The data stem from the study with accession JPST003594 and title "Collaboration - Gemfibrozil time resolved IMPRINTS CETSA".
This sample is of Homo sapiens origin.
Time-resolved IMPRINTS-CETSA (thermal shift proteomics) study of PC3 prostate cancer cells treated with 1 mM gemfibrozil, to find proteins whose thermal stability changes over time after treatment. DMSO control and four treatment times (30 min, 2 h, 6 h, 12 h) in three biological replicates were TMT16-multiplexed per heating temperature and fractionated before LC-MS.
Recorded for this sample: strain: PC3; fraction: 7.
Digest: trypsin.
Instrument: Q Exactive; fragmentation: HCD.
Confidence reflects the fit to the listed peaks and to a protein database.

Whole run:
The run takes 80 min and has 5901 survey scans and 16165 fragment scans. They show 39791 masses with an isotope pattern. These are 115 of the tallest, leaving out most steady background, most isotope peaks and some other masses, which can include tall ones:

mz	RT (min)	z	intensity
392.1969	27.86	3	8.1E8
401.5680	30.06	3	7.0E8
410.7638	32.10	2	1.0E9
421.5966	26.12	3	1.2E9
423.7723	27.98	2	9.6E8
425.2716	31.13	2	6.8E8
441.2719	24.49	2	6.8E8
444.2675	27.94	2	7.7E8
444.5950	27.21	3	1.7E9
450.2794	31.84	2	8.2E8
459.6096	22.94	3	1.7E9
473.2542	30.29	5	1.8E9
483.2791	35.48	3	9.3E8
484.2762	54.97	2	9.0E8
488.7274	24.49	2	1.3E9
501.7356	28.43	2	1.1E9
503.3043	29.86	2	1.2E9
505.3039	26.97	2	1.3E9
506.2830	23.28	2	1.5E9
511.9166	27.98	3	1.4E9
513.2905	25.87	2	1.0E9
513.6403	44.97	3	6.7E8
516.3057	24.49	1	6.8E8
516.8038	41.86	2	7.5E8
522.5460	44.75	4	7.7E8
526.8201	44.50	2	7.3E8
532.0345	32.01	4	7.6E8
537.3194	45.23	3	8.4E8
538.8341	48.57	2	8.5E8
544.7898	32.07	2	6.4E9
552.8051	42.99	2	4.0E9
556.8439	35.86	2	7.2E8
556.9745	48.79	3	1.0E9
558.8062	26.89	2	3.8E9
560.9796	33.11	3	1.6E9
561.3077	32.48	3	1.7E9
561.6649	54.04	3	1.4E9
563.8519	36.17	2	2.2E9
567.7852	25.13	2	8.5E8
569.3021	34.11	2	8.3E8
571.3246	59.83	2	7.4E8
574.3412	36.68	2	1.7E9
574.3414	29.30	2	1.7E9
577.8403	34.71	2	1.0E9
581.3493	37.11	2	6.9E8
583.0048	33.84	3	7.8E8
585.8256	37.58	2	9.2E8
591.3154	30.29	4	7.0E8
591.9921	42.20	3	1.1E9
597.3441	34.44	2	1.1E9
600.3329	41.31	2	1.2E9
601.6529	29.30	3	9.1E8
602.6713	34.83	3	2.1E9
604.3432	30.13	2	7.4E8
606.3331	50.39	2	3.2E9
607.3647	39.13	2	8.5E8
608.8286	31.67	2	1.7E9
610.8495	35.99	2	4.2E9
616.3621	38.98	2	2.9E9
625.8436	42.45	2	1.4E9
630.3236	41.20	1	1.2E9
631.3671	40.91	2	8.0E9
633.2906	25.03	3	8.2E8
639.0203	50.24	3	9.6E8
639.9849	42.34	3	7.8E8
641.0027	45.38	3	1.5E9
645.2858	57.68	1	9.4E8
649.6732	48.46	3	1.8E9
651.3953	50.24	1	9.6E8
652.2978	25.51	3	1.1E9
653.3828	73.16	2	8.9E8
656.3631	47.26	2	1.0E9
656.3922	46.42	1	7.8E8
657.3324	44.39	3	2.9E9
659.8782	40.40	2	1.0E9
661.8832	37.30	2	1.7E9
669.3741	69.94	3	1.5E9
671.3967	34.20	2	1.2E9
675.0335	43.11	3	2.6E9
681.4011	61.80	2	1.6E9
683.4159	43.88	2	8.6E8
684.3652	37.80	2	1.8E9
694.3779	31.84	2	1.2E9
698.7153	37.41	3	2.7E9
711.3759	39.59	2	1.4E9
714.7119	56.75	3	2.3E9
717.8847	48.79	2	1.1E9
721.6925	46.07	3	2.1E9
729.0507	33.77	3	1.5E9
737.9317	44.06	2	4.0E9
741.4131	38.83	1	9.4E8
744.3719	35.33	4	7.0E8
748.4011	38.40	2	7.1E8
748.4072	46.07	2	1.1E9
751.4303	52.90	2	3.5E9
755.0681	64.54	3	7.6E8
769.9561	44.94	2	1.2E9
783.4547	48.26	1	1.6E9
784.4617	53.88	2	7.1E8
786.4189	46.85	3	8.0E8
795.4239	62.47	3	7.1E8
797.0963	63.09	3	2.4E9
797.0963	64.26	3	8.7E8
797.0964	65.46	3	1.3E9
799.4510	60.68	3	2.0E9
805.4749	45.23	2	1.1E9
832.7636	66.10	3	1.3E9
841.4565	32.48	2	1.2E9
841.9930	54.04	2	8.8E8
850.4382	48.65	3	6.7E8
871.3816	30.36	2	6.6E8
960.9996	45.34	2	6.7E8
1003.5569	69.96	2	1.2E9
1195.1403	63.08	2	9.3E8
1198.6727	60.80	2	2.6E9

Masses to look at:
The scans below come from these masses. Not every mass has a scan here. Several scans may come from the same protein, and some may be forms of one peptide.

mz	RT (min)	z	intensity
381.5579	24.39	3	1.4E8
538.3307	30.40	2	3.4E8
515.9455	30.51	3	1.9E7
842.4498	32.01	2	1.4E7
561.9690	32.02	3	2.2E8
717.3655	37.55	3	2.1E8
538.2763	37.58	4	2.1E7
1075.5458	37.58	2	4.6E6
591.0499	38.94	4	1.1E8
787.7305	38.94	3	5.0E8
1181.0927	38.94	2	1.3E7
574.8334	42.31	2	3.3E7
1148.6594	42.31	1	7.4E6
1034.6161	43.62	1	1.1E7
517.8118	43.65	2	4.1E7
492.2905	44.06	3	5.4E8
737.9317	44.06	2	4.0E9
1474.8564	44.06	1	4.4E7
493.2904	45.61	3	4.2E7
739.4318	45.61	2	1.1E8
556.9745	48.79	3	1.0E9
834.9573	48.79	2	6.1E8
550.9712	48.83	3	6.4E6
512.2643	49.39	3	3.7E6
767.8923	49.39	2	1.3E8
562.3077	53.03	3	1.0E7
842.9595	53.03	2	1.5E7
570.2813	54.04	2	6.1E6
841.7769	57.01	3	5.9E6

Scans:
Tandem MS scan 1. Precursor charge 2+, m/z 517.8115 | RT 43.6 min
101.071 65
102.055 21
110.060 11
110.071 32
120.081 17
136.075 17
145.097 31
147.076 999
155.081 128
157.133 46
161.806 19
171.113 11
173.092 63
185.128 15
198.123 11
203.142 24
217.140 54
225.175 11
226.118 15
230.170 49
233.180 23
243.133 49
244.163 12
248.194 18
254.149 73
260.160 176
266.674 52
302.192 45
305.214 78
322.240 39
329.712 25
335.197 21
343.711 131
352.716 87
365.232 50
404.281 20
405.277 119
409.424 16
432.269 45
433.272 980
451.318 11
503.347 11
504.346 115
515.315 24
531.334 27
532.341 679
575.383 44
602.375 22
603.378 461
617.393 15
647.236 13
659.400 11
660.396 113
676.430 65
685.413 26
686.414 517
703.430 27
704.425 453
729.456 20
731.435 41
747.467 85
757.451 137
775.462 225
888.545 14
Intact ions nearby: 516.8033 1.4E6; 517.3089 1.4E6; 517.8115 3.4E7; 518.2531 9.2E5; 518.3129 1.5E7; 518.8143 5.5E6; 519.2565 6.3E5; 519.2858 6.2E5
Proposed peptide: (+304.21)-QVATALQ
Match probability: 99%
Not ruled out: none close
Protein: Vinculin (VCL, P18206)
Assigned peaks:
- Imm-Q, 101.071
- internal-AT-CO, 145.097
- y1, 147.076
- internal-AT-H2O, 155.081
- internal-AL-CO, 157.133
- internal-VA, 171.113
- internal-AT, 173.092
- internal-AL, 185.128
- y2-NH3, 243.133
- y2, 260.160
- whole tag, 305.214
- a1, 405.277
- b1, 433.272
- a2, 504.346
- b2-NH3, 515.315
- b2, 532.341
- a3, 575.383
- b3, 603.378
- a4, 676.430
- b4-H2O, 686.414
- b4, 704.425
- a5, 747.467
- b5-H2O, 757.451
- b5, 775.462
- b6, 888.545

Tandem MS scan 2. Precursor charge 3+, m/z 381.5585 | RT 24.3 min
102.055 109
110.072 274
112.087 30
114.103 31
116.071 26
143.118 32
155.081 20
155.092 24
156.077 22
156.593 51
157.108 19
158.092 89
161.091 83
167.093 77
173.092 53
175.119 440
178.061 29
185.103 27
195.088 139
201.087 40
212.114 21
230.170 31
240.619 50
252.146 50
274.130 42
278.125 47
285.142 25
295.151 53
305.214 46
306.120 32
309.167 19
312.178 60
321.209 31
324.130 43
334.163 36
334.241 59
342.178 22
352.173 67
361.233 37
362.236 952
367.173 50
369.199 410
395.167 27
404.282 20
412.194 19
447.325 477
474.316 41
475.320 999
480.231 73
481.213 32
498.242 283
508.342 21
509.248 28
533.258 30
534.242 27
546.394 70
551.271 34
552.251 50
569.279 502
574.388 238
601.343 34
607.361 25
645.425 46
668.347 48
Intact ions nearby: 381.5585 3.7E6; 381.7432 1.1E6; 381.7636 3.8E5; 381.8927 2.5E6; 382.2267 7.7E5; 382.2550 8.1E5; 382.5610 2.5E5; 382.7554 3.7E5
Proposed peptide: (+304.21)-GLVAEGHR
Match probability: 99%
Not ruled out: none close
Protein: Vinculin (VCL, P18206)
Assigned peaks:
- Imm-E, 102.055
- Imm-H, 110.072
- Imm-R-NH3, 112.087
- y2(2+), 156.593
- y1-H2O, 157.108
- y1-NH3, 158.092
- internal-GH-CO, 167.093
- internal-AE-CO, 173.092
- y1, 175.119
- y3(2+), 185.103
- internal-GH, 195.088
- internal-AE, 201.087
- y4-H2O(2+), 240.619
- y5(2+), 285.142
- y2-NH3, 295.151
- whole tag, 305.214
- internal-EGH-H2O, 306.120
- y2, 312.178
- internal-EGH, 324.130
- a1, 334.241
- y3-NH3, 352.173
- b1, 362.236
- y3, 369.199
- internal-AEGH, 395.167
- a2, 447.325
- b2, 475.320
- y4-H2O, 480.231
- y4-NH3, 481.213
- y4, 498.242
- a3, 546.394
- y5-H2O, 551.271
- y5-NH3, 552.251
- y5, 569.279
- b3, 574.388
- b4, 645.425
- y6, 668.347

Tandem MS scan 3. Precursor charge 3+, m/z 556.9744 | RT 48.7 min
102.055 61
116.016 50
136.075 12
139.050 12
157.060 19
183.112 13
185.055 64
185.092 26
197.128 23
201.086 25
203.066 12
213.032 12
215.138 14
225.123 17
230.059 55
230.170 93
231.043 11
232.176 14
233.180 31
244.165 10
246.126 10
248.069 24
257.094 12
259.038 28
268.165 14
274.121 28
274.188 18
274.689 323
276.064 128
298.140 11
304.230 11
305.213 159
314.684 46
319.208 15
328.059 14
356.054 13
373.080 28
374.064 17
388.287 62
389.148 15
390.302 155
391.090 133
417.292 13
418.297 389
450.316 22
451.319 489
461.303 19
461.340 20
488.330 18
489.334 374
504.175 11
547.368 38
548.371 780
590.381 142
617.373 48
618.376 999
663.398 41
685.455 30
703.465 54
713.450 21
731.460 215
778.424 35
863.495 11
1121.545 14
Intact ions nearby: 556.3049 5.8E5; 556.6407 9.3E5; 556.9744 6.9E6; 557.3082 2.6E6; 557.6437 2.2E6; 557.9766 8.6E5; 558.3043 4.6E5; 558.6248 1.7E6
Proposed peptide: (+304.21)-IAELC(+57.02)DDPK(+304.21)
Match probability: 99%
Not ruled out: none close
Protein: Vinculin (VCL, P18206)
Assigned peaks:
- Imm-E, 102.055
- internal-AE, 201.086
- internal-LC(+57.02)-CO, 246.126
- internal-C(+57.02)D-CO, 248.069
- internal-LC(+57.02), 274.121
- y2(2+), 274.689
- internal-C(+57.02)D, 276.064
- whole tag, 305.213
- internal-LC(+57.02)D, 389.148
- a1, 390.302
- internal-C(+57.02)DD, 391.090
- b1, 418.297
- y1, 451.319
- a2, 461.340
- b2, 489.334
- internal-LC(+57.02)DD, 504.175
- y2, 548.371
- a3, 590.381
- b3, 618.376
- y3, 663.398
- a4, 703.465
- b4-H2O, 713.450
- b4, 731.460
- y4, 778.424
- b7, 1121.545

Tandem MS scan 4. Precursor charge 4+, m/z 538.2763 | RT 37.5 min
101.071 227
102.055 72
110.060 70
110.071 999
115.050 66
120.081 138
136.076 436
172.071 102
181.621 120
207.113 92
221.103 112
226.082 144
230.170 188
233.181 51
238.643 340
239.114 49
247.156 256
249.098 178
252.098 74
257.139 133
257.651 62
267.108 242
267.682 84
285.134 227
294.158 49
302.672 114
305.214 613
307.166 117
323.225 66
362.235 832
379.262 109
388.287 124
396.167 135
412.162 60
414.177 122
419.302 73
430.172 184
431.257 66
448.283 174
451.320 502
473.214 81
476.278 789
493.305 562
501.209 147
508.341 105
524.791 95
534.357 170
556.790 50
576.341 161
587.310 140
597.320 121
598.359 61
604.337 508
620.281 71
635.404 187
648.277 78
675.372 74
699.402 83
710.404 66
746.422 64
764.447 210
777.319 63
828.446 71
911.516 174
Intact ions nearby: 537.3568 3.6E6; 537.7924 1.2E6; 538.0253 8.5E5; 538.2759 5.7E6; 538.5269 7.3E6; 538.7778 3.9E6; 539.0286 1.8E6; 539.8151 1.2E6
Proposed peptide: (+304.21)-GNQAAYEHFETM(+15.99)K(+304.21)
Match probability: 99%
Not ruled out: none close
Protein: Vinculin (VCL, P18206)
Assigned peaks:
- Imm-Q, 101.071
- Imm-E, 102.055
- Imm-H, 110.071
- Imm-F, 120.081
- Imm-Y, 136.076
- internal-EH-CO, 239.114
- internal-EH-H2O, 249.098
- internal-HF-CO, 257.139
- internal-EH, 267.108
- internal-HF, 285.134
- whole tag, 305.214
- b1, 362.235
- internal-EHF-H2O, 396.167
- internal-YEH-H2O, 412.162
- internal-EHF, 414.177
- internal-YEH, 430.172
- a2, 448.283
- y1, 451.320
- b2, 476.278
- internal-AYEH, 501.209
- y6-CH4SO(2+), 524.791
- y2-CH4SO, 534.357
- y6(2+), 556.790
- a3, 576.341
- b3-NH3, 587.310
- y2, 598.359
- b3, 604.337
- y3-CH4SO, 635.404
- b4, 675.372
- y3, 699.402
- y4-CH4SO, 764.447
- y4, 828.446
- y5-CH4SO, 911.516

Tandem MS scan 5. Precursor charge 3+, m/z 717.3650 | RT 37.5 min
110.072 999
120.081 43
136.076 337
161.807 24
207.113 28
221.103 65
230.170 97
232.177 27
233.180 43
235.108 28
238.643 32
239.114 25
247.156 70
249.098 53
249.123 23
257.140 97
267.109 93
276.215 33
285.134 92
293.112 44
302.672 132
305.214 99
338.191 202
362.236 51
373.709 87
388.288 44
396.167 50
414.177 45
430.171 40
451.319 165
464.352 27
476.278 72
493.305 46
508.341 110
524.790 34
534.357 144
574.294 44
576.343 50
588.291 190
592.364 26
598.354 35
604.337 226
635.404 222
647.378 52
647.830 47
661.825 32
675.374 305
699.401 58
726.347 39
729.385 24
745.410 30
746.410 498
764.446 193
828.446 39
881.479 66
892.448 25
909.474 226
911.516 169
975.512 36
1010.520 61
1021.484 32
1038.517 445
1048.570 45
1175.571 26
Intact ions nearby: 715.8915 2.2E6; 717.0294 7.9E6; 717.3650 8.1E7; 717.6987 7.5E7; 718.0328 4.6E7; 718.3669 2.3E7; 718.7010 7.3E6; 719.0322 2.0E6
Same neutral mass as scan 4, in a different charge state and at about the same time. Shared peaks include that scan's b1, b2, b3, b4, y1, y2, y3 and y4.
Proposed peptide: (+304.21)-GNQAAYEHFETM(+15.99)K(+304.21)
Match probability: 99%
Not ruled out: none close
Protein: Vinculin (VCL, P18206)
Assigned peaks:
- Imm-H, 110.072
- Imm-F, 120.081
- Imm-Y, 136.076
- internal-AY-CO, 207.113
- internal-AY, 235.108
- internal-EH-CO, 239.114
- internal-EH-H2O, 249.098
- internal-HF-CO, 257.140
- internal-EH, 267.109
- internal-HF, 285.134
- internal-YE, 293.112
- whole tag, 305.214
- b1, 362.236
- internal-EHF-H2O, 396.167
- internal-EHF, 414.177
- internal-YEH, 430.171
- y1, 451.319
- b2, 476.278
- y2-CH4SO, 534.357
- a3, 576.343
- b8(2+), 588.291
- y2, 598.354
- b3, 604.337
- y3-CH4SO, 635.404
- a4, 647.378
- b9(2+), 661.825
- b4, 675.374
- y3, 699.401
- b10(2+), 726.347
- b5-NH3, 729.385
- b5, 746.410
- y4-CH4SO, 764.446
- y4, 828.446
- a6, 881.479
- b6-NH3, 892.448
- b6, 909.474
- y5-CH4SO, 911.516
- y5, 975.512
- a7, 1010.520
- b7-NH3, 1021.484
- b7, 1038.517
- y6-CH4SO, 1048.570
- b8, 1175.571

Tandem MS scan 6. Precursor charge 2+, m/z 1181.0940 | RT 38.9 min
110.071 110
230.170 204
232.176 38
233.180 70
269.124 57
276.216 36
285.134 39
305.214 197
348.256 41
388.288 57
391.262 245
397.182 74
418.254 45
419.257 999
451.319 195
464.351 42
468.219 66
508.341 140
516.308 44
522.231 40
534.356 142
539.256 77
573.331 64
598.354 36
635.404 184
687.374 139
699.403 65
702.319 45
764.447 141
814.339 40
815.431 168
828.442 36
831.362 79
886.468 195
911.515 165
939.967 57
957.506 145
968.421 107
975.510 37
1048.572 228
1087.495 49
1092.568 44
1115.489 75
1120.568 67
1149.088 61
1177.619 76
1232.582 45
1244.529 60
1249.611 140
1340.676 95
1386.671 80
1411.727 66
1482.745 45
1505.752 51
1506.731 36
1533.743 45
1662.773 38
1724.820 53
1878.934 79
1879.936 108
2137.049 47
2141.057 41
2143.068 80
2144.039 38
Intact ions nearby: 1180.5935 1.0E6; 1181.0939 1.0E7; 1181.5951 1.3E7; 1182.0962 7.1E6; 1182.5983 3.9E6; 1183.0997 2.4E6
Against scan 4, this peptide measures about 211.10 Da heavier. Recurring here: scan 4's y1, y2, y3 and y4. Moved by the same mass: scan 4's b1 to 573.331 (b3 here), b2 to 687.374 (b4 here), b3 to 815.431 (b5 here), b4 to 886.468 (b6 here).
Proposed peptide: (+304.21)-NPGNQAAYEHFETM(+15.99)K(+304.21)
Match probability: 99%
Not ruled out: none close
Protein: Vinculin (VCL, P18206)
Assigned peaks:
- Imm-H, 110.071
- internal-PGN, 269.124
- internal-HF, 285.134
- whole tag, 305.214
- a1, 391.262
- internal-PGNQ, 397.182
- b1, 419.257
- y1, 451.319
- internal-PGNQA, 468.219
- b2, 516.308
- y2-CH4SO, 534.356
- internal-PGNQAA, 539.256
- b3, 573.331
- y2, 598.354
- y3-CH4SO, 635.404
- b4, 687.374
- y3, 699.403
- y4-CH4SO, 764.447
- b5, 815.431
- y4, 828.442
- b6, 886.468
- y5-CH4SO, 911.515
- b7, 957.506
- y5, 975.510
- y6-CH4SO, 1048.572
- a8, 1092.568
- b8, 1120.568
- parent-CH4SO(2+), 1149.088
- y7-CH4SO, 1177.619
- b9-NH3, 1232.582
- b9, 1249.611
- y8-CH4SO, 1340.676
- b10, 1386.671
- y10-CH4SO, 1482.745
- a11, 1505.752
- b11, 1533.743
- b12, 1662.773
- y14-CH4SO, 1878.934
- y14-CH4SO M+1, 1879.936

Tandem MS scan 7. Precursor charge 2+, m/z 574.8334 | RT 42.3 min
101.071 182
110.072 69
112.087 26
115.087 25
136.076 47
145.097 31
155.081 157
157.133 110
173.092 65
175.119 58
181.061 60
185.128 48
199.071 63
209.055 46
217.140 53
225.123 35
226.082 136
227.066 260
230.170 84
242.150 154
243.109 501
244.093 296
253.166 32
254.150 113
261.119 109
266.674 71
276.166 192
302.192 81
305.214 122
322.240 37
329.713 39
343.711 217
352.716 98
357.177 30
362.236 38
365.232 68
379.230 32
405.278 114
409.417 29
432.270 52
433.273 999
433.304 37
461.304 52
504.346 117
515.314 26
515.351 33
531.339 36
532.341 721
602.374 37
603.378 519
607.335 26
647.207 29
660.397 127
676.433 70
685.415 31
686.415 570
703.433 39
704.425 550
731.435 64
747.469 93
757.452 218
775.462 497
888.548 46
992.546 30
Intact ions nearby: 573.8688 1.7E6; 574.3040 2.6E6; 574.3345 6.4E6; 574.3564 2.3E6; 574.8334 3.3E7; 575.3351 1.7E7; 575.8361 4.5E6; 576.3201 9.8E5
Compared with scan 1, the neutral mass is about 114.04 Da heavier. The peaks in common include that scan's b1, b2, b3, b4, b5 and b6. Shifted by that mass: scan 1's y1 to 261.119 (y2 here).
Proposed peptide: (+304.21)-QVATALQN
Match probability: 99%
Not ruled out: none close
Protein: Vinculin (VCL, P18206)
Assigned peaks:
- Imm-Q, 101.071
- internal-AT-CO, 145.097
- internal-AT-H2O, 155.081
- internal-AL-CO, 157.133
- internal-AT, 173.092
- internal-AL, 185.128
- internal-LQ, 242.150
- y2-H2O, 243.109
- y2-NH3, 244.093
- y2, 261.119
- whole tag, 305.214
- y3-NH3, 357.177
- a1, 405.278
- b1, 433.273
- a2, 504.346
- b2-NH3, 515.314
- b2, 532.341
- b3, 603.378
- a4, 676.433
- b4-H2O, 686.415
- b4, 704.425
- a5, 747.469
- b5-H2O, 757.452
- b5, 775.462
- b6, 888.548

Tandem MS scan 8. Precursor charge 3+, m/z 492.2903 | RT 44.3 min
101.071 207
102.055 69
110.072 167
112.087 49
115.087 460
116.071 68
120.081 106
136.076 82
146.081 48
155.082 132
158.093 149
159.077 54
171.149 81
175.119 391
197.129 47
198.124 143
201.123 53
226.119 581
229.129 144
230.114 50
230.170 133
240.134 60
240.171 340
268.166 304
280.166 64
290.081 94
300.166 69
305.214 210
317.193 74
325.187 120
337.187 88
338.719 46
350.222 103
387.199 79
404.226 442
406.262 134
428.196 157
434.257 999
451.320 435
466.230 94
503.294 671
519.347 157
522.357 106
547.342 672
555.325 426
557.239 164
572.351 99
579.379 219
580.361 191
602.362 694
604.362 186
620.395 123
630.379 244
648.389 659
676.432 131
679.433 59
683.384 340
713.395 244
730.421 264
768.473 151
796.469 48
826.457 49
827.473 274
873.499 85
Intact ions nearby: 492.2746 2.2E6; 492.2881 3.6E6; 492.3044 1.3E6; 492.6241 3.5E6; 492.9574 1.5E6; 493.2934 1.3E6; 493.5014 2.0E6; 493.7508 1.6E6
Proposed peptide: (+304.21)-ELTPQVVSAAR
Match probability: 99%
Not ruled out: none close
Protein: Vinculin (VCL, P18206)
Assigned peaks:
- Imm-Q, 101.071
- Imm-E, 102.055
- Imm-R-NH3, 112.087
- y1-NH3, 158.093
- internal-SA, 159.077
- y1, 175.119
- internal-PQ-CO, 198.124
- internal-PQ, 226.119
- y2-NH3, 229.129
- internal-SAA, 230.114
- y3-NH3, 300.166
- whole tag, 305.214
- y3, 317.193
- internal-PQV, 325.187
- y4-NH3, 387.199
- y4, 404.226
- a1, 406.262
- b1, 434.257
- y5, 503.294
- a2, 519.347
- b2, 547.342
- y6, 602.362
- a3, 620.395
- b3-H2O, 630.379
- b3, 648.389
- y7-NH3, 713.395
- y7, 730.421
- y8, 827.473
- b5, 873.499

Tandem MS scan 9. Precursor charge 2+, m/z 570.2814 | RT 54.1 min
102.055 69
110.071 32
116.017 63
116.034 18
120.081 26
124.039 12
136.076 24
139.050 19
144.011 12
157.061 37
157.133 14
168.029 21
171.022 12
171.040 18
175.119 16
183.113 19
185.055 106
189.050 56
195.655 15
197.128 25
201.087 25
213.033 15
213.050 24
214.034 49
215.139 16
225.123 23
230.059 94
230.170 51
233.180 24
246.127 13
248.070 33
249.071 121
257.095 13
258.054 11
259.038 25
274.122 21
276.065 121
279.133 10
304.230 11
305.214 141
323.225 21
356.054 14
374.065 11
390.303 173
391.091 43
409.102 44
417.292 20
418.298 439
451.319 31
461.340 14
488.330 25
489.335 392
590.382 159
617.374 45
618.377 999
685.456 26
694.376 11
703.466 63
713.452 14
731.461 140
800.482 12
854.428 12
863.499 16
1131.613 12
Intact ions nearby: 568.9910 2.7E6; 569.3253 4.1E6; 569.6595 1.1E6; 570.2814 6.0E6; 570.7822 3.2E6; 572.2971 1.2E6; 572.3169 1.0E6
Relative to scan 3, this peptide measures about 529.35 Da lighter. The peaks in common include scan 3's b1, b2, b3 and b4. Shifted by that mass: that scan's y4 to 249.071 (y2 here).
Proposed peptide: (+304.21)-IAELC(+57.02)DD
Match probability: 90%
Not ruled out: none close
Protein: Vinculin (VCL, P18206)
Assigned peaks:
- Imm-E, 102.055
- y1-H2O, 116.034
- internal-AE, 201.087
- internal-LC(+57.02)-CO, 246.127
- internal-C(+57.02)D-CO, 248.070
- y2, 249.071
- internal-LC(+57.02), 274.122
- internal-C(+57.02)D, 276.065
- whole tag, 305.214
- a1, 390.303
- y3-H2O, 391.091
- y3, 409.102
- b1, 418.298
- a2, 461.340
- b2, 489.335
- a3, 590.382
- b3, 618.377
- a4, 703.466
- b4-H2O, 713.452
- b4, 731.461

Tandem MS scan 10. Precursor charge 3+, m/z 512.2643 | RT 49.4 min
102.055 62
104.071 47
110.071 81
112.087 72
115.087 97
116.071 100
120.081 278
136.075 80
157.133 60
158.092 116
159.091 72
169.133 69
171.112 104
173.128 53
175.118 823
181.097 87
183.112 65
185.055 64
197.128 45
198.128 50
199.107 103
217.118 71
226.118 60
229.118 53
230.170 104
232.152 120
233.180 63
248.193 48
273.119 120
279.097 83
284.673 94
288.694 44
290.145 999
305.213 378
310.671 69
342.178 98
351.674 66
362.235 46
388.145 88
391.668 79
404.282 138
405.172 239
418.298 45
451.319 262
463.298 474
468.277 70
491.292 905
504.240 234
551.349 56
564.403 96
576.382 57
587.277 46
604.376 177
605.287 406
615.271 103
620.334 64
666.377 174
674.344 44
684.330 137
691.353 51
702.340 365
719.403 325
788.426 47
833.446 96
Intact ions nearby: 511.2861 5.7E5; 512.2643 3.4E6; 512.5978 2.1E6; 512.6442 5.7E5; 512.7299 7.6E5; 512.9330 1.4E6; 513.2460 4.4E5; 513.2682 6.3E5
Proposed peptide: (+304.21)-WIDNPTVDDR
Match probability: 99%
Not ruled out: none close
Protein: Vinculin (VCL, P18206)
Assigned peaks:
- Imm-R-NH3, 112.087
- y1-NH3, 158.092
- Imm-W, 159.091
- internal-PT-CO, 171.112
- y1, 175.118
- internal-PT-H2O, 181.097
- internal-PT, 199.107
- internal-ID, 229.118
- y2-NH3, 273.119
- y2, 290.145
- whole tag, 305.213
- y6(2+), 351.674
- y3-NH3, 388.145
- y3, 405.172
- a1, 463.298
- b1, 491.292
- y4, 504.240
- a2, 576.382
- y5-H2O, 587.277
- b2, 604.376
- y5, 605.287
- y6-H2O, 684.330
- y6, 702.340
- b3, 719.403
- b4, 833.446

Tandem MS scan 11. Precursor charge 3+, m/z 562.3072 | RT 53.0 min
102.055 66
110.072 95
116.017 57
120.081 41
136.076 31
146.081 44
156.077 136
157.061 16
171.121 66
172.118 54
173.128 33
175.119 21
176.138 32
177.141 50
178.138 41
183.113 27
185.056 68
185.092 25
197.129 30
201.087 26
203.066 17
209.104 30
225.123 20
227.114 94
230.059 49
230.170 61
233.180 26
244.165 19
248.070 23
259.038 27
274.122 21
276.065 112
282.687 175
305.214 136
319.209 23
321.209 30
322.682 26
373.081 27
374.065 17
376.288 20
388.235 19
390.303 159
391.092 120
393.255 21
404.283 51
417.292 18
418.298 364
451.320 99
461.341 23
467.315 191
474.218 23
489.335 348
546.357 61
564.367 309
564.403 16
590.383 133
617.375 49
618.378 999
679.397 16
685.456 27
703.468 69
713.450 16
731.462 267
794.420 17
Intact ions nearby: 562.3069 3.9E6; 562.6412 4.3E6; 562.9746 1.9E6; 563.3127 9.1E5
Against scan 3, the neutral mass is about 16.00 Da heavier. Shared peaks include that scan's b1, b2, b3, b4 and y1. Moved by the same mass, divided by the ion's charge: scan 3's y2 to 564.367, y2(2+) to 282.687, y3 to 679.397, y4 to 794.420.
Proposed peptide: (+304.21)-IAELC(+57.02)DDP(+15.99)K(+304.21)
Match probability: 90%
Not ruled out: none close
Protein: Vinculin (VCL, P18206)
Assigned peaks:
- Imm-E, 102.055
- internal-AE, 201.087
- internal-C(+57.02)D-CO, 248.070
- internal-LC(+57.02), 274.122
- internal-C(+57.02)D, 276.065
- y2(2+), 282.687
- whole tag, 305.214
- a1, 390.303
- internal-C(+57.02)DD, 391.092
- b1, 418.298
- y1, 451.320
- a2, 461.341
- b2, 489.335
- y2-H2O, 546.357
- y2, 564.367
- a3, 590.383
- b3, 618.378
- y3, 679.397
- a4, 703.468
- b4-H2O, 713.450
- b4, 731.462
- y4, 794.420

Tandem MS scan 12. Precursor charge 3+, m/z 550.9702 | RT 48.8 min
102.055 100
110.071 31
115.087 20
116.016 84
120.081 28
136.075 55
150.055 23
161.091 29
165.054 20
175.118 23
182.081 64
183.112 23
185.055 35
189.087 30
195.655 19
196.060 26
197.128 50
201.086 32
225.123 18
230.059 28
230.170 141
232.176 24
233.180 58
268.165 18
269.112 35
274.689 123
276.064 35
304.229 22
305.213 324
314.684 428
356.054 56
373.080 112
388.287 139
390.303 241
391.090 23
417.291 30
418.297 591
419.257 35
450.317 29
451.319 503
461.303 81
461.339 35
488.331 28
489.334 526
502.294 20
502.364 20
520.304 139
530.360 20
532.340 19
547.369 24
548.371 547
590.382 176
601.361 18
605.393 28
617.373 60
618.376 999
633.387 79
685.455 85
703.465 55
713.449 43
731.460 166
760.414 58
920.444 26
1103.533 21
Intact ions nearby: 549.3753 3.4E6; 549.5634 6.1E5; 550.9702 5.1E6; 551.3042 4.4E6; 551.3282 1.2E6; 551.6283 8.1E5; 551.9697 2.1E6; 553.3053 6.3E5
Proposed peptide: (+304.21)-IAELC(+57.02)DD(-18.01)PK(+304.21)
Match probability: 45%
Not ruled out: (+304.21)-IAELC(+57.02)D(-18.01)DPK(+304.21) (prob. 45%)
The peaks do not settle the modification site.
Protein: Vinculin (VCL, P18206)
Assigned peaks, assuming the first:
- Imm-E, 102.055
- internal-AE, 201.086
- y2(2+), 274.689
- internal-C(+57.02)D, 276.064
- whole tag, 305.213
- y3-NH3(2+), 314.684
- internal-C(+57.02)DD(-18.01), 373.080
- a1, 390.303
- b1, 418.297
- y1, 451.319
- a2, 461.339
- b2, 489.334
- y2-H2O, 530.360
- y2, 548.371
- a3, 590.382
- b3, 618.376
- a4, 703.465
- b4-H2O, 713.449
- b4, 731.460
- y4, 760.414
- y5, 920.444
- b7, 1103.533

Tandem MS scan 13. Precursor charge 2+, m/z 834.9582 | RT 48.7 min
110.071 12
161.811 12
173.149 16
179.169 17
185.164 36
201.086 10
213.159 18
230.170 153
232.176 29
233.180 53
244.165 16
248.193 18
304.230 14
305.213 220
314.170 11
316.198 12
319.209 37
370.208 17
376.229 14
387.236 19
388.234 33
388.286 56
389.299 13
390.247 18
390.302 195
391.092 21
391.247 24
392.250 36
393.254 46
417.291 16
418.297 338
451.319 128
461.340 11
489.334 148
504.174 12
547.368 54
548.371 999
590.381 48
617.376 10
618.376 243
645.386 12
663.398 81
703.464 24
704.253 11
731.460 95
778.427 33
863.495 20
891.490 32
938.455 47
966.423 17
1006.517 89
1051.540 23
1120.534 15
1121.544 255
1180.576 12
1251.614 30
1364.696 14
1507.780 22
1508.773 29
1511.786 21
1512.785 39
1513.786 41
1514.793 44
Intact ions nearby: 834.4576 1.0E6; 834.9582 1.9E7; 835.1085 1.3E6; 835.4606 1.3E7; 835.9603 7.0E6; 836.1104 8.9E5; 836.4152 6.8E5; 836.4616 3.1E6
Same neutral mass as scan 3, in a different charge state and at about the same time. Recurring here: that scan's b2, b3, b4, b7, y1, y2, y3 and y4.
Proposed peptide: (+304.21)-IAELC(+57.02)DDPK(+304.21)
Match probability: 99%
Not ruled out: none close
Protein: Vinculin (VCL, P18206)
Assigned peaks:
- internal-AE, 201.086
- whole tag, 305.213
- internal-AEL, 314.170
- a1, 390.302
- internal-C(+57.02)DD, 391.092
- b1, 418.297
- y1, 451.319
- a2, 461.340
- b2, 489.334
- internal-LC(+57.02)DD, 504.174
- y2, 548.371
- a3, 590.381
- b3, 618.376
- y3-H2O, 645.386
- y3, 663.398
- a4, 703.464
- b4, 731.460
- y4, 778.427
- a5, 863.495
- b5, 891.490
- y5, 938.455
- b6, 1006.517
- y6, 1051.540
- b7, 1121.544
- y7, 1180.576
- y8, 1251.614

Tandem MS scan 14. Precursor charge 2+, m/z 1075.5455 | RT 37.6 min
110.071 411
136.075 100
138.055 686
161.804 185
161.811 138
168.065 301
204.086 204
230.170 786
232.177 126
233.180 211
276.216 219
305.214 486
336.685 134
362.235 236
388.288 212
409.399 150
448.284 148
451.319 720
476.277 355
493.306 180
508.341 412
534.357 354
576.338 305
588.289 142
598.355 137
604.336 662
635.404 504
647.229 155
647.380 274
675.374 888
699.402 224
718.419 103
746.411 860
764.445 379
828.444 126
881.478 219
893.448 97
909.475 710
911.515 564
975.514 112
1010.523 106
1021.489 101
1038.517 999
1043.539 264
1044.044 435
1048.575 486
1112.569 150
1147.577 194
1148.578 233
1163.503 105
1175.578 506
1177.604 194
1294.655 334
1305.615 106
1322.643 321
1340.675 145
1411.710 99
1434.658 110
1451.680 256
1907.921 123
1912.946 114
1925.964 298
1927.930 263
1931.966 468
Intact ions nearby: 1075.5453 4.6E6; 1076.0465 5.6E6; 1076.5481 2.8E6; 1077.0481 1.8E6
The same neutral mass as scan 4, in a different charge state and at about the same time. The peaks in common include scan 4's b1, b2, b3, b4, y1, y2, y3 and y4.
Proposed peptide: (+304.21)-GNQAAYEHFETM(+15.99)K(+304.21)
Match probability: 99%
Not ruled out: none close
Protein: Vinculin (VCL, P18206)
Assigned peaks:
- Imm-H, 110.071
- Imm-Y, 136.075
- whole tag, 305.214
- b1, 362.235
- a2, 448.284
- y1, 451.319
- b2, 476.277
- y2-CH4SO, 534.357
- a3, 576.338
- b8(2+), 588.289
- y2, 598.355
- b3, 604.336
- y3-CH4SO, 635.404
- a4, 647.380
- b4, 675.374
- y3, 699.402
- a5, 718.419
- b5, 746.411
- y4-CH4SO, 764.445
- y4, 828.444
- a6, 881.478
- b6, 909.475
- y5-CH4SO, 911.515
- y5, 975.514
- a7, 1010.523
- b7-NH3, 1021.489
- b7, 1038.517
- parent-CH4SO(2+), 1043.539
- parent-CH4SO(2+) M+1, 1044.044
- y6-CH4SO, 1048.575
- y6, 1112.569
- a8, 1147.577
- a8 M+1, 1148.578
- b8, 1175.578
- a9, 1294.655
- b9-NH3, 1305.615
- b9, 1322.643
- y8-CH4SO, 1340.675
- y9-CH4SO, 1411.710
- b10-NH3, 1434.658
- b10, 1451.680

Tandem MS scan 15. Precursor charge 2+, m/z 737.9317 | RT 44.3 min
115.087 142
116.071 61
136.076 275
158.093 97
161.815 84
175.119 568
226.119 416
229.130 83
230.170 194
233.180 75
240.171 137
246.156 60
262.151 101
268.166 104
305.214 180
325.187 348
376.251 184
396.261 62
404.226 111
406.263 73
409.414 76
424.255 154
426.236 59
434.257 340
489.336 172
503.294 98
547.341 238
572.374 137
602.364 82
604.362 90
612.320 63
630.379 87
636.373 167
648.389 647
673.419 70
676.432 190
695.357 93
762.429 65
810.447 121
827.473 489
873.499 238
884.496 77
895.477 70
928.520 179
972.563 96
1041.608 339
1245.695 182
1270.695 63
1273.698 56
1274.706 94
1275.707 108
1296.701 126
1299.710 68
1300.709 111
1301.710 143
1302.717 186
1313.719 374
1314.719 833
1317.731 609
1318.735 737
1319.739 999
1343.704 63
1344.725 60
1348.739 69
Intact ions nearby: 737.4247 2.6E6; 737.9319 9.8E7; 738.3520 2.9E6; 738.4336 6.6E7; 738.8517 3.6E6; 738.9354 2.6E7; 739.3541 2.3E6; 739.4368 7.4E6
The same neutral mass as scan 8, in a different charge state and at about the same time. Recurring here: scan 8's b2, b3, b5, y1, y4, y5, y6 and y8.
Proposed peptide: (+304.21)-ELTPQVVSAAR
Match probability: 99%
Not ruled out: none close
Protein: Vinculin (VCL, P18206)
Assigned peaks:
- y1-NH3, 158.093
- y1, 175.119
- y2-NH3, 229.130
- y2, 246.156
- whole tag, 305.214
- internal-PQV, 325.187
- y4, 404.226
- a1, 406.263
- internal-PQVV, 424.255
- internal-TPQV, 426.236
- b1, 434.257
- y5, 503.294
- b2, 547.341
- y6, 602.364
- b3-H2O, 630.379
- b3, 648.389
- y8-NH3, 810.447
- y8, 827.473
- b5, 873.499
- y9, 928.520
- b6, 972.563
- y10, 1041.608

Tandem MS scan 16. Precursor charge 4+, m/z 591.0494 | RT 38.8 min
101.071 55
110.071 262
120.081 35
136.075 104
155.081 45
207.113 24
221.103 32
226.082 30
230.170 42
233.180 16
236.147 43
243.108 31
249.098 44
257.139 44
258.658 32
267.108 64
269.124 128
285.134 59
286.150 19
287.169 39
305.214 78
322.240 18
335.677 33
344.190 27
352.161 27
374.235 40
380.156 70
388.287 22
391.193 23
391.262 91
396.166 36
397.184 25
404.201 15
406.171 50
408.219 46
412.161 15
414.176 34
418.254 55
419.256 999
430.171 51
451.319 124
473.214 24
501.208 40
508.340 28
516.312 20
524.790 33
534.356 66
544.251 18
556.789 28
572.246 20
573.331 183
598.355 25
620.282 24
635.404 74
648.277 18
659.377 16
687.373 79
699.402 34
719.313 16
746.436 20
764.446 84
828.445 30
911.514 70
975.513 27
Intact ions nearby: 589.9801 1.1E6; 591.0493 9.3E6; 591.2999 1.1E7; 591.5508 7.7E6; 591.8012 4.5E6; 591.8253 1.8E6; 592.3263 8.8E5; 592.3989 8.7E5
Same neutral mass as scan 6, in a different charge state and at about the same time. The peaks in common include that scan's b2, b3, b4, y1, y2, y3, y4 and y5.
Proposed peptide: (+304.21)-NPGNQAAYEHFETM(+15.99)K(+304.21)
Match probability: 99%
Not ruled out: none close
Protein: Vinculin (VCL, P18206)
Assigned peaks:
- Imm-Q, 101.071
- Imm-H, 110.071
- Imm-F, 120.081
- Imm-Y, 136.075
- internal-PG, 155.081
- internal-NQ, 243.108
- internal-EH-H2O, 249.098
- internal-HF-CO, 257.139
- internal-EH, 267.108
- internal-PGN, 269.124
- internal-HF, 285.134
- whole tag, 305.214
- a1, 391.262
- internal-EHF-H2O, 396.166
- internal-PGNQ, 397.184
- internal-YEH-H2O, 412.161
- internal-EHF, 414.176
- b1, 419.256
- internal-YEH, 430.171
- y1, 451.319
- internal-AYEH, 501.208
- b2, 516.312
- y6-CH4SO(2+), 524.790
- y2-CH4SO, 534.356
- y6(2+), 556.789
- b3, 573.331
- y2, 598.355
- y3-CH4SO, 635.404
- a4, 659.377
- b4, 687.373
- y3, 699.402
- y4-CH4SO, 764.446
- y4, 828.445
- y5-CH4SO, 911.514
- y5, 975.513

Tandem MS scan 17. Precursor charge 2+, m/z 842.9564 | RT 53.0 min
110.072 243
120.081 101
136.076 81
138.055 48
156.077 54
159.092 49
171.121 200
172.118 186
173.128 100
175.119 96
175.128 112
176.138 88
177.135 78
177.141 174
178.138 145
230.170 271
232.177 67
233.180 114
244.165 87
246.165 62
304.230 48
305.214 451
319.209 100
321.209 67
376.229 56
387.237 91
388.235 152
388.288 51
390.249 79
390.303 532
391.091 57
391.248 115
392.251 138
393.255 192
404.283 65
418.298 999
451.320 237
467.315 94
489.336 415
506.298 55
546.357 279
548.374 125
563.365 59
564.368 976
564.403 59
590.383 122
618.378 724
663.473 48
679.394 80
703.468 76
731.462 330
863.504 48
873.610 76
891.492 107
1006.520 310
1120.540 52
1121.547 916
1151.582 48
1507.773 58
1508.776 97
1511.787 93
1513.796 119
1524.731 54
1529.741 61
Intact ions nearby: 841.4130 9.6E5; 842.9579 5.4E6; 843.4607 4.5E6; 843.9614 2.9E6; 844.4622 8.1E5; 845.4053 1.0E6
Same neutral mass as scan 11, at another charge and at about the same time. The peaks in common include that scan's b1, b2, b3, b4, y1, y2 and y3.
Proposed peptide: (+304.21)-IAELC(+57.02)DDP(+15.99)K(+304.21)
Match probability: 90%
Not ruled out: none close
Protein: Vinculin (VCL, P18206)
Assigned peaks:
- whole tag, 305.214
- a1, 390.303
- internal-C(+57.02)DD, 391.091
- b1, 418.298
- y1, 451.320
- b2, 489.336
- y2-H2O, 546.357
- y2, 564.368
- a3, 590.383
- b3, 618.378
- y3, 679.394
- a4, 703.468
- b4, 731.462
- b5, 891.492
- b6, 1006.520
- b7, 1121.547

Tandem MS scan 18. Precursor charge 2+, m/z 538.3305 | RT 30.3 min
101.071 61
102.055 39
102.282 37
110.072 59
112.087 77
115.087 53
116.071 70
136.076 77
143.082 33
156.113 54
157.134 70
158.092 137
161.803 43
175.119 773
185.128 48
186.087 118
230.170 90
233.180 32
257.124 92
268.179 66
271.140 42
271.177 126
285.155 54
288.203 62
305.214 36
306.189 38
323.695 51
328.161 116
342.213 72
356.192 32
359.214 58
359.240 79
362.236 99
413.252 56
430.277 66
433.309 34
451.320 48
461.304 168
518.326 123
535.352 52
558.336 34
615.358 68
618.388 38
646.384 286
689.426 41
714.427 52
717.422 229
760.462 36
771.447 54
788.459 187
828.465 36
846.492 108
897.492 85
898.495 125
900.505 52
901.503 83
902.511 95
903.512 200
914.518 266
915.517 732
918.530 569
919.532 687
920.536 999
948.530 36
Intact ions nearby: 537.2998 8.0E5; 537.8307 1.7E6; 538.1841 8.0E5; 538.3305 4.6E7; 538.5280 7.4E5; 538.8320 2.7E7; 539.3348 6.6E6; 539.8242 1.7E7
Proposed peptide: (+304.21)-GVGQAAIR
Match probability: 99%
Not ruled out: none close
Protein: Vinculin (VCL, P18206)
Assigned peaks:
- Imm-Q, 101.071
- Imm-R-NH3, 112.087
- y1-NH3, 158.092
- y1, 175.119
- internal-GQA, 257.124
- internal-QAA, 271.140
- y2-NH3, 271.177
- internal-VGQ, 285.155
- y2, 288.203
- whole tag, 305.214
- internal-GQAA, 328.161
- y3-NH3, 342.213
- internal-VGQA, 356.192
- y3, 359.240
- b1, 362.236
- y4-NH3, 413.252
- y4, 430.277
- a2, 433.309
- b2, 461.304
- b3, 518.326
- y5, 558.336
- y6, 615.358
- a4, 618.388
- b4, 646.384
- a5, 689.426
- y7, 714.427
- b5, 717.422
- a6, 760.462
- b6, 788.459

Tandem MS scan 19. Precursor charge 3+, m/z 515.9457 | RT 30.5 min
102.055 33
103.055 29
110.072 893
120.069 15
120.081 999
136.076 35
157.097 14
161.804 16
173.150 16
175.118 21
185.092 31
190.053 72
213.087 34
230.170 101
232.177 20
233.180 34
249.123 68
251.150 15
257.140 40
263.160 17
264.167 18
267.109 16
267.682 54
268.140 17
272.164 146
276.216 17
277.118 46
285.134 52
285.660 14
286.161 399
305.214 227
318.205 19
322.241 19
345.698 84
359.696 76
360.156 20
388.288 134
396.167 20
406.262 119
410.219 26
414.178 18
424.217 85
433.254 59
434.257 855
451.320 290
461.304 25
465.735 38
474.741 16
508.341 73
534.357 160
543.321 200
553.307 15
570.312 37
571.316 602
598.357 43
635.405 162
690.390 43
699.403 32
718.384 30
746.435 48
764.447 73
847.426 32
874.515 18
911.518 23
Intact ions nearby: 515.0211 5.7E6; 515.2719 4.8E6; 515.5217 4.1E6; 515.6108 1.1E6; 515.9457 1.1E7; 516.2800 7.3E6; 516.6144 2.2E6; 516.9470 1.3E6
Compared with scan 5, the neutral mass is about 604.26 Da lighter. Shared peaks include that scan's y1, y2 and y3. Moved by the same mass, divided by the ion's charge: that scan's b7 to 434.257 (b1 here), b8 to 571.316 (b2 here), b8(2+) to 286.161 (b2(2+) here), b9(2+) to 359.696 (b3(2+) here), b10(2+) to 424.217 (b4(2+) here).
Proposed peptide: (+304.21)-EHFETM(+15.99)K(+304.21)
Match probability: 98%
Not ruled out: none close
Protein: Vinculin (VCL, P18206)
Assigned peaks:
- Imm-E, 102.055
- Imm-H, 110.072
- Imm-F, 120.081
- internal-FE-CO, 249.123
- internal-HF-CO, 257.140
- internal-FE, 277.118
- internal-HF, 285.134
- b2(2+), 286.161
- whole tag, 305.214
- b3(2+), 359.696
- internal-HFE-H2O, 396.167
- a1, 406.262
- internal-HFE, 414.178
- b4(2+), 424.217
- b1, 434.257
- y1, 451.320
- b5-H2O(2+), 465.735
- b5(2+), 474.741
- y2-CH4SO, 534.357
- a2, 543.321
- b2-H2O, 553.307
- b2, 571.316
- y2, 598.357
- y3-CH4SO, 635.405
- a3, 690.390
- y3, 699.403
- b3, 718.384
- y4-CH4SO, 764.447
- b4, 847.426
- y5-CH4SO, 911.518

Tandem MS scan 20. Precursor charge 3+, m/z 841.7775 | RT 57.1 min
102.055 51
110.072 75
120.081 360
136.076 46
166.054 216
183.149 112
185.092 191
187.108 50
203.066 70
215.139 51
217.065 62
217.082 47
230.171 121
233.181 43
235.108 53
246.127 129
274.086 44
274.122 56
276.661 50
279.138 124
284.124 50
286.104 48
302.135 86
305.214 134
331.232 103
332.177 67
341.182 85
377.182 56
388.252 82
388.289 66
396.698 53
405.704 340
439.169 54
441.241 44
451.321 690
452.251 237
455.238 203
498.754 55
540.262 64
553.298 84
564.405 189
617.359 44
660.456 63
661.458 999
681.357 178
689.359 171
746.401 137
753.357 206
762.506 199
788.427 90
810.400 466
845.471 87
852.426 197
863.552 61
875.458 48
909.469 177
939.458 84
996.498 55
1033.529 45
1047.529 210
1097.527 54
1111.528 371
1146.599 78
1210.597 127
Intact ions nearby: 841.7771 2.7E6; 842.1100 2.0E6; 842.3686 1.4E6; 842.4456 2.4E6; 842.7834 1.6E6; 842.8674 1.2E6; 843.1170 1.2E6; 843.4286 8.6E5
Proposed peptide: (+304.21)-M(+15.99)TQEVSDVFSDTTTPIK(+304.21)
Match probability: 99%
Not ruled out: none close
Protein: Vinculin (VCL, P18206)
Assigned peaks:
- Imm-E, 102.055
- Imm-F, 120.081
- internal-VS, 187.108
- internal-SD, 203.066
- internal-DT, 217.082
- internal-FS, 235.108
- internal-VSD-H2O, 284.124
- internal-VSD, 302.135
- whole tag, 305.214
- y3(2+), 331.232
- y1, 451.321
- b1, 452.251
- b2, 553.298
- y2, 564.405
- b3-CH4SO, 617.359
- y3, 661.458
- b3, 681.357
- b4-CH4SO, 746.401
- y4, 762.506
- b4, 810.400
- b5-CH4SO, 845.471
- y5, 863.552
- b5, 909.469
- b6, 996.498
- b7-CH4SO, 1047.529
- b7, 1111.528
- b8-CH4SO, 1146.599
- b8, 1210.597

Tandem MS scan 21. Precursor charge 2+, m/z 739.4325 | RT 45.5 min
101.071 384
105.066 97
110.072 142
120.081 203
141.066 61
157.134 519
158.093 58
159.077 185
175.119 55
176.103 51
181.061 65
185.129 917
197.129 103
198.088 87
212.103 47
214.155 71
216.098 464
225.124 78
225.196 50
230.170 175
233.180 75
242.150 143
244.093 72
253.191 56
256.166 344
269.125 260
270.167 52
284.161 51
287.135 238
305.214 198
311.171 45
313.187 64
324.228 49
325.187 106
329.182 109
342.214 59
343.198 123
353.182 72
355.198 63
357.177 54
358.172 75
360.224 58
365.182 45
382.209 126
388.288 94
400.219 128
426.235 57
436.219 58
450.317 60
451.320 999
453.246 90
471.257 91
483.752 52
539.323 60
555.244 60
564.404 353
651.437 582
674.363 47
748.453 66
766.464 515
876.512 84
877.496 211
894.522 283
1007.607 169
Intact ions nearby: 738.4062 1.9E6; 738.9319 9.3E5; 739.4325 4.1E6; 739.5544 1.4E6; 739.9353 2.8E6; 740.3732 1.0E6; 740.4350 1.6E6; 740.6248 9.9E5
Proposed peptide: ALASQLQDSLK(+304.21)
Match probability: 99%
Not ruled out: none close
Protein: Vinculin (VCL, P18206)
Assigned peaks:
- Imm-Q, 101.071
- internal-AS-H2O, 141.066
- a2, 157.134
- internal-AS, 159.077
- b2, 185.129
- internal-SQ-H2O, 198.088
- internal-QL-CO, 214.155
- internal-SQ, 216.098
- internal-QL, 242.150
- internal-QD, 244.093
- b3, 256.166
- internal-ASQ-H2O, 269.125
- internal-ASQ, 287.135
- whole tag, 305.214
- internal-SQL-H2O, 311.171
- b4-H2O, 325.187
- internal-SQL, 329.182
- b4, 343.198
- internal-LQD, 357.177
- internal-LASQ, 400.219
- y1, 451.320
- b5-H2O, 453.246
- b5, 471.257
- y2, 564.404
- y3, 651.437
- y4-H2O, 748.453
- y4, 766.464
- y5-H2O, 876.512
- y5-NH3, 877.496
- y5, 894.522
- y6, 1007.607

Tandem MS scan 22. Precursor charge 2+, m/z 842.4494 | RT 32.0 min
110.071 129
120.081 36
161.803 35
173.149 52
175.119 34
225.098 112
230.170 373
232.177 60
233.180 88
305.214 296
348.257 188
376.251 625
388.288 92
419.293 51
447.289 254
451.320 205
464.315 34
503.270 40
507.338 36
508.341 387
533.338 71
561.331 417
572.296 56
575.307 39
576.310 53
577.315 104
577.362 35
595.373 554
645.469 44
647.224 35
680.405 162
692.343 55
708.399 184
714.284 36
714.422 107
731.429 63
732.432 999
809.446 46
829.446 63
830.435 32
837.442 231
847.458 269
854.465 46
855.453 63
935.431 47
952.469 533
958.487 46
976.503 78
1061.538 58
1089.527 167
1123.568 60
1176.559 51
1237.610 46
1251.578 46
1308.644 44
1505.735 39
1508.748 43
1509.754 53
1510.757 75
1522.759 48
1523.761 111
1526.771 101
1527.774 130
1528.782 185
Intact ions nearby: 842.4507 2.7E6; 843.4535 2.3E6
Proposed peptide: (+304.21)-AANFEN(+0.98)HSGK(+304.21)
Match probability: 99%
Not ruled out: none close
Protein: Vinculin (VCL, P18206)
Assigned peaks:
- Imm-H, 110.071
- Imm-F, 120.081
- internal-HS, 225.098
- whole tag, 305.214
- a1, 348.257
- b1, 376.251
- a2, 419.293
- b2, 447.289
- y1, 451.320
- y2, 508.341
- a3, 533.338
- b3, 561.331
- y3-H2O, 577.362
- y3, 595.373
- a4, 680.405
- b4, 708.399
- y4-H2O, 714.422
- y4, 732.432
- a5, 809.446
- y5-H2O, 829.446
- y5-NH3, 830.435
- b5, 837.442
- y5, 847.458
- b6, 952.469
- y6-H2O, 958.487
- y6, 976.503
- a7, 1061.538
- b7, 1089.527
- y7, 1123.568
- b8, 1176.559
- y8, 1237.610
- y9, 1308.644

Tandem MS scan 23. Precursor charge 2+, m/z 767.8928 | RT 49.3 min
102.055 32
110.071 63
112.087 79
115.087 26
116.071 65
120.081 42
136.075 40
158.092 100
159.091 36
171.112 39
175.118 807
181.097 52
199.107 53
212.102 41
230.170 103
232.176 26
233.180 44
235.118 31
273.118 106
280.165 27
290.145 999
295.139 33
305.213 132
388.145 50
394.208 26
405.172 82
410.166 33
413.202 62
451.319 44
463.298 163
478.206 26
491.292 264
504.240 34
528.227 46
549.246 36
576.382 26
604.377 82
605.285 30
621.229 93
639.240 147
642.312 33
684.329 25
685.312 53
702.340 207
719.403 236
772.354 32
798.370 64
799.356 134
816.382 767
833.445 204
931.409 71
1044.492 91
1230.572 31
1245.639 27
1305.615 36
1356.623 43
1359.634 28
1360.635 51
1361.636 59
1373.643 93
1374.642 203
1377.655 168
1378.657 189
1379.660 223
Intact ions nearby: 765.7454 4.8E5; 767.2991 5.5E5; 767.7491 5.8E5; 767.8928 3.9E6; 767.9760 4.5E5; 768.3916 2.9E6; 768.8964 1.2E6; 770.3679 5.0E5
The same neutral mass as scan 10, in a different charge state and at about the same time. Shared peaks include that scan's b3, b4, y1, y2, y3, y4, y5 and y6.
Proposed peptide: (+304.21)-WIDNPTVDDR
Match probability: 99%
Not ruled out: none close
Protein: Vinculin (VCL, P18206)
Assigned peaks:
- Imm-R-NH3, 112.087
- y1-NH3, 158.092
- Imm-W, 159.091
- internal-PT-CO, 171.112
- y1, 175.118
- internal-PT-H2O, 181.097
- internal-PT, 199.107
- internal-NP, 212.102
- y2-NH3, 273.118
- y2, 290.145
- whole tag, 305.213
- y3-NH3, 388.145
- y3, 405.172
- internal-PTVD, 413.202
- a1, 463.298
- b1, 491.292
- y4, 504.240
- internal-PTVDD, 528.227
- a2, 576.382
- b2, 604.377
- y5, 605.285
- y6-H2O, 684.329
- y6-NH3, 685.312
- y6, 702.340
- b3, 719.403
- y7-H2O, 798.370
- y7-NH3, 799.356
- y7, 816.382
- b4, 833.445
- y8, 931.409
- y9, 1044.492
- b8, 1245.639

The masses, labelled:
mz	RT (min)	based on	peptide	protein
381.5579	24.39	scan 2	(+304.21)-GLVAEGHR	VCL
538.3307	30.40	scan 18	(+304.21)-GVGQAAIR	VCL
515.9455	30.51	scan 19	(+304.21)-EHFETM(+15.99)K(+304.21)	VCL
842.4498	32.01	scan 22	(+304.21)-AANFEN(+0.98)HSGK(+304.21)	VCL
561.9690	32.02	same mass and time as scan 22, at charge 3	(+304.21)-AANFEN(+0.98)HSGK(+304.21)	VCL
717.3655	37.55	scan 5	(+304.21)-GNQAAYEHFETM(+15.99)K(+304.21)	VCL
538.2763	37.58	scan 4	(+304.21)-GNQAAYEHFETM(+15.99)K(+304.21)	VCL
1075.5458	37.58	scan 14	(+304.21)-GNQAAYEHFETM(+15.99)K(+304.21)	VCL
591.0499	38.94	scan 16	(+304.21)-NPGNQAAYEHFETM(+15.99)K(+304.21)	VCL
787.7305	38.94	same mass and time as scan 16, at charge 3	(+304.21)-NPGNQAAYEHFETM(+15.99)K(+304.21)	VCL
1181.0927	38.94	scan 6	(+304.21)-NPGNQAAYEHFETM(+15.99)K(+304.21)	VCL
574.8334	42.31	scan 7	(+304.21)-QVATALQN	VCL
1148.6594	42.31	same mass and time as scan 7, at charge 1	(+304.21)-QVATALQN	VCL
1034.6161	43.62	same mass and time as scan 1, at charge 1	(+304.21)-QVATALQ	VCL
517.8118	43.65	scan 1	(+304.21)-QVATALQ	VCL
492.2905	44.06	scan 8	(+304.21)-ELTPQVVSAAR	VCL
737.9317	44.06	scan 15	(+304.21)-ELTPQVVSAAR	VCL
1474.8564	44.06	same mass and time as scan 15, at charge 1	(+304.21)-ELTPQVVSAAR	VCL
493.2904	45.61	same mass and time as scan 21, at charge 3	ALASQLQDSLK(+304.21)	VCL
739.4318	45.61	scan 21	ALASQLQDSLK(+304.21)	VCL
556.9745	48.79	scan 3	(+304.21)-IAELC(+57.02)DDPK(+304.21)	VCL
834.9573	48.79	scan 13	(+304.21)-IAELC(+57.02)DDPK(+304.21)	VCL
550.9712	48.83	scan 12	(+304.21)-IAELC(+57.02)DD(-18.01)PK(+304.21) (site uncertain)	VCL
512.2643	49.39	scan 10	(+304.21)-WIDNPTVDDR	VCL
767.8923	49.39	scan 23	(+304.21)-WIDNPTVDDR	VCL
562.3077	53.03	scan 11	(+304.21)-IAELC(+57.02)DDP(+15.99)K(+304.21)	VCL
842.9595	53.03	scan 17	(+304.21)-IAELC(+57.02)DDP(+15.99)K(+304.21)	VCL
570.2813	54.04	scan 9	(+304.21)-IAELC(+57.02)DD	VCL
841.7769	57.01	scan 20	(+304.21)-M(+15.99)TQEVSDVFSDTTTPIK(+304.21)	VCL

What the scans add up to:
- Scans 1, 2, 3, 4, 5, 6, 7, 8, 9, 10, 11, 12, 13, 14, 15, 16, 17, 18, 19, 20, 21, 22 and 23: 14 peptides of Vinculin (VCL, P18206). These scans cover residues 418-426, 465-472, 503-528, 571-581, 591-607, 630-639, 670-680 and 685-699 of its 1134 residues.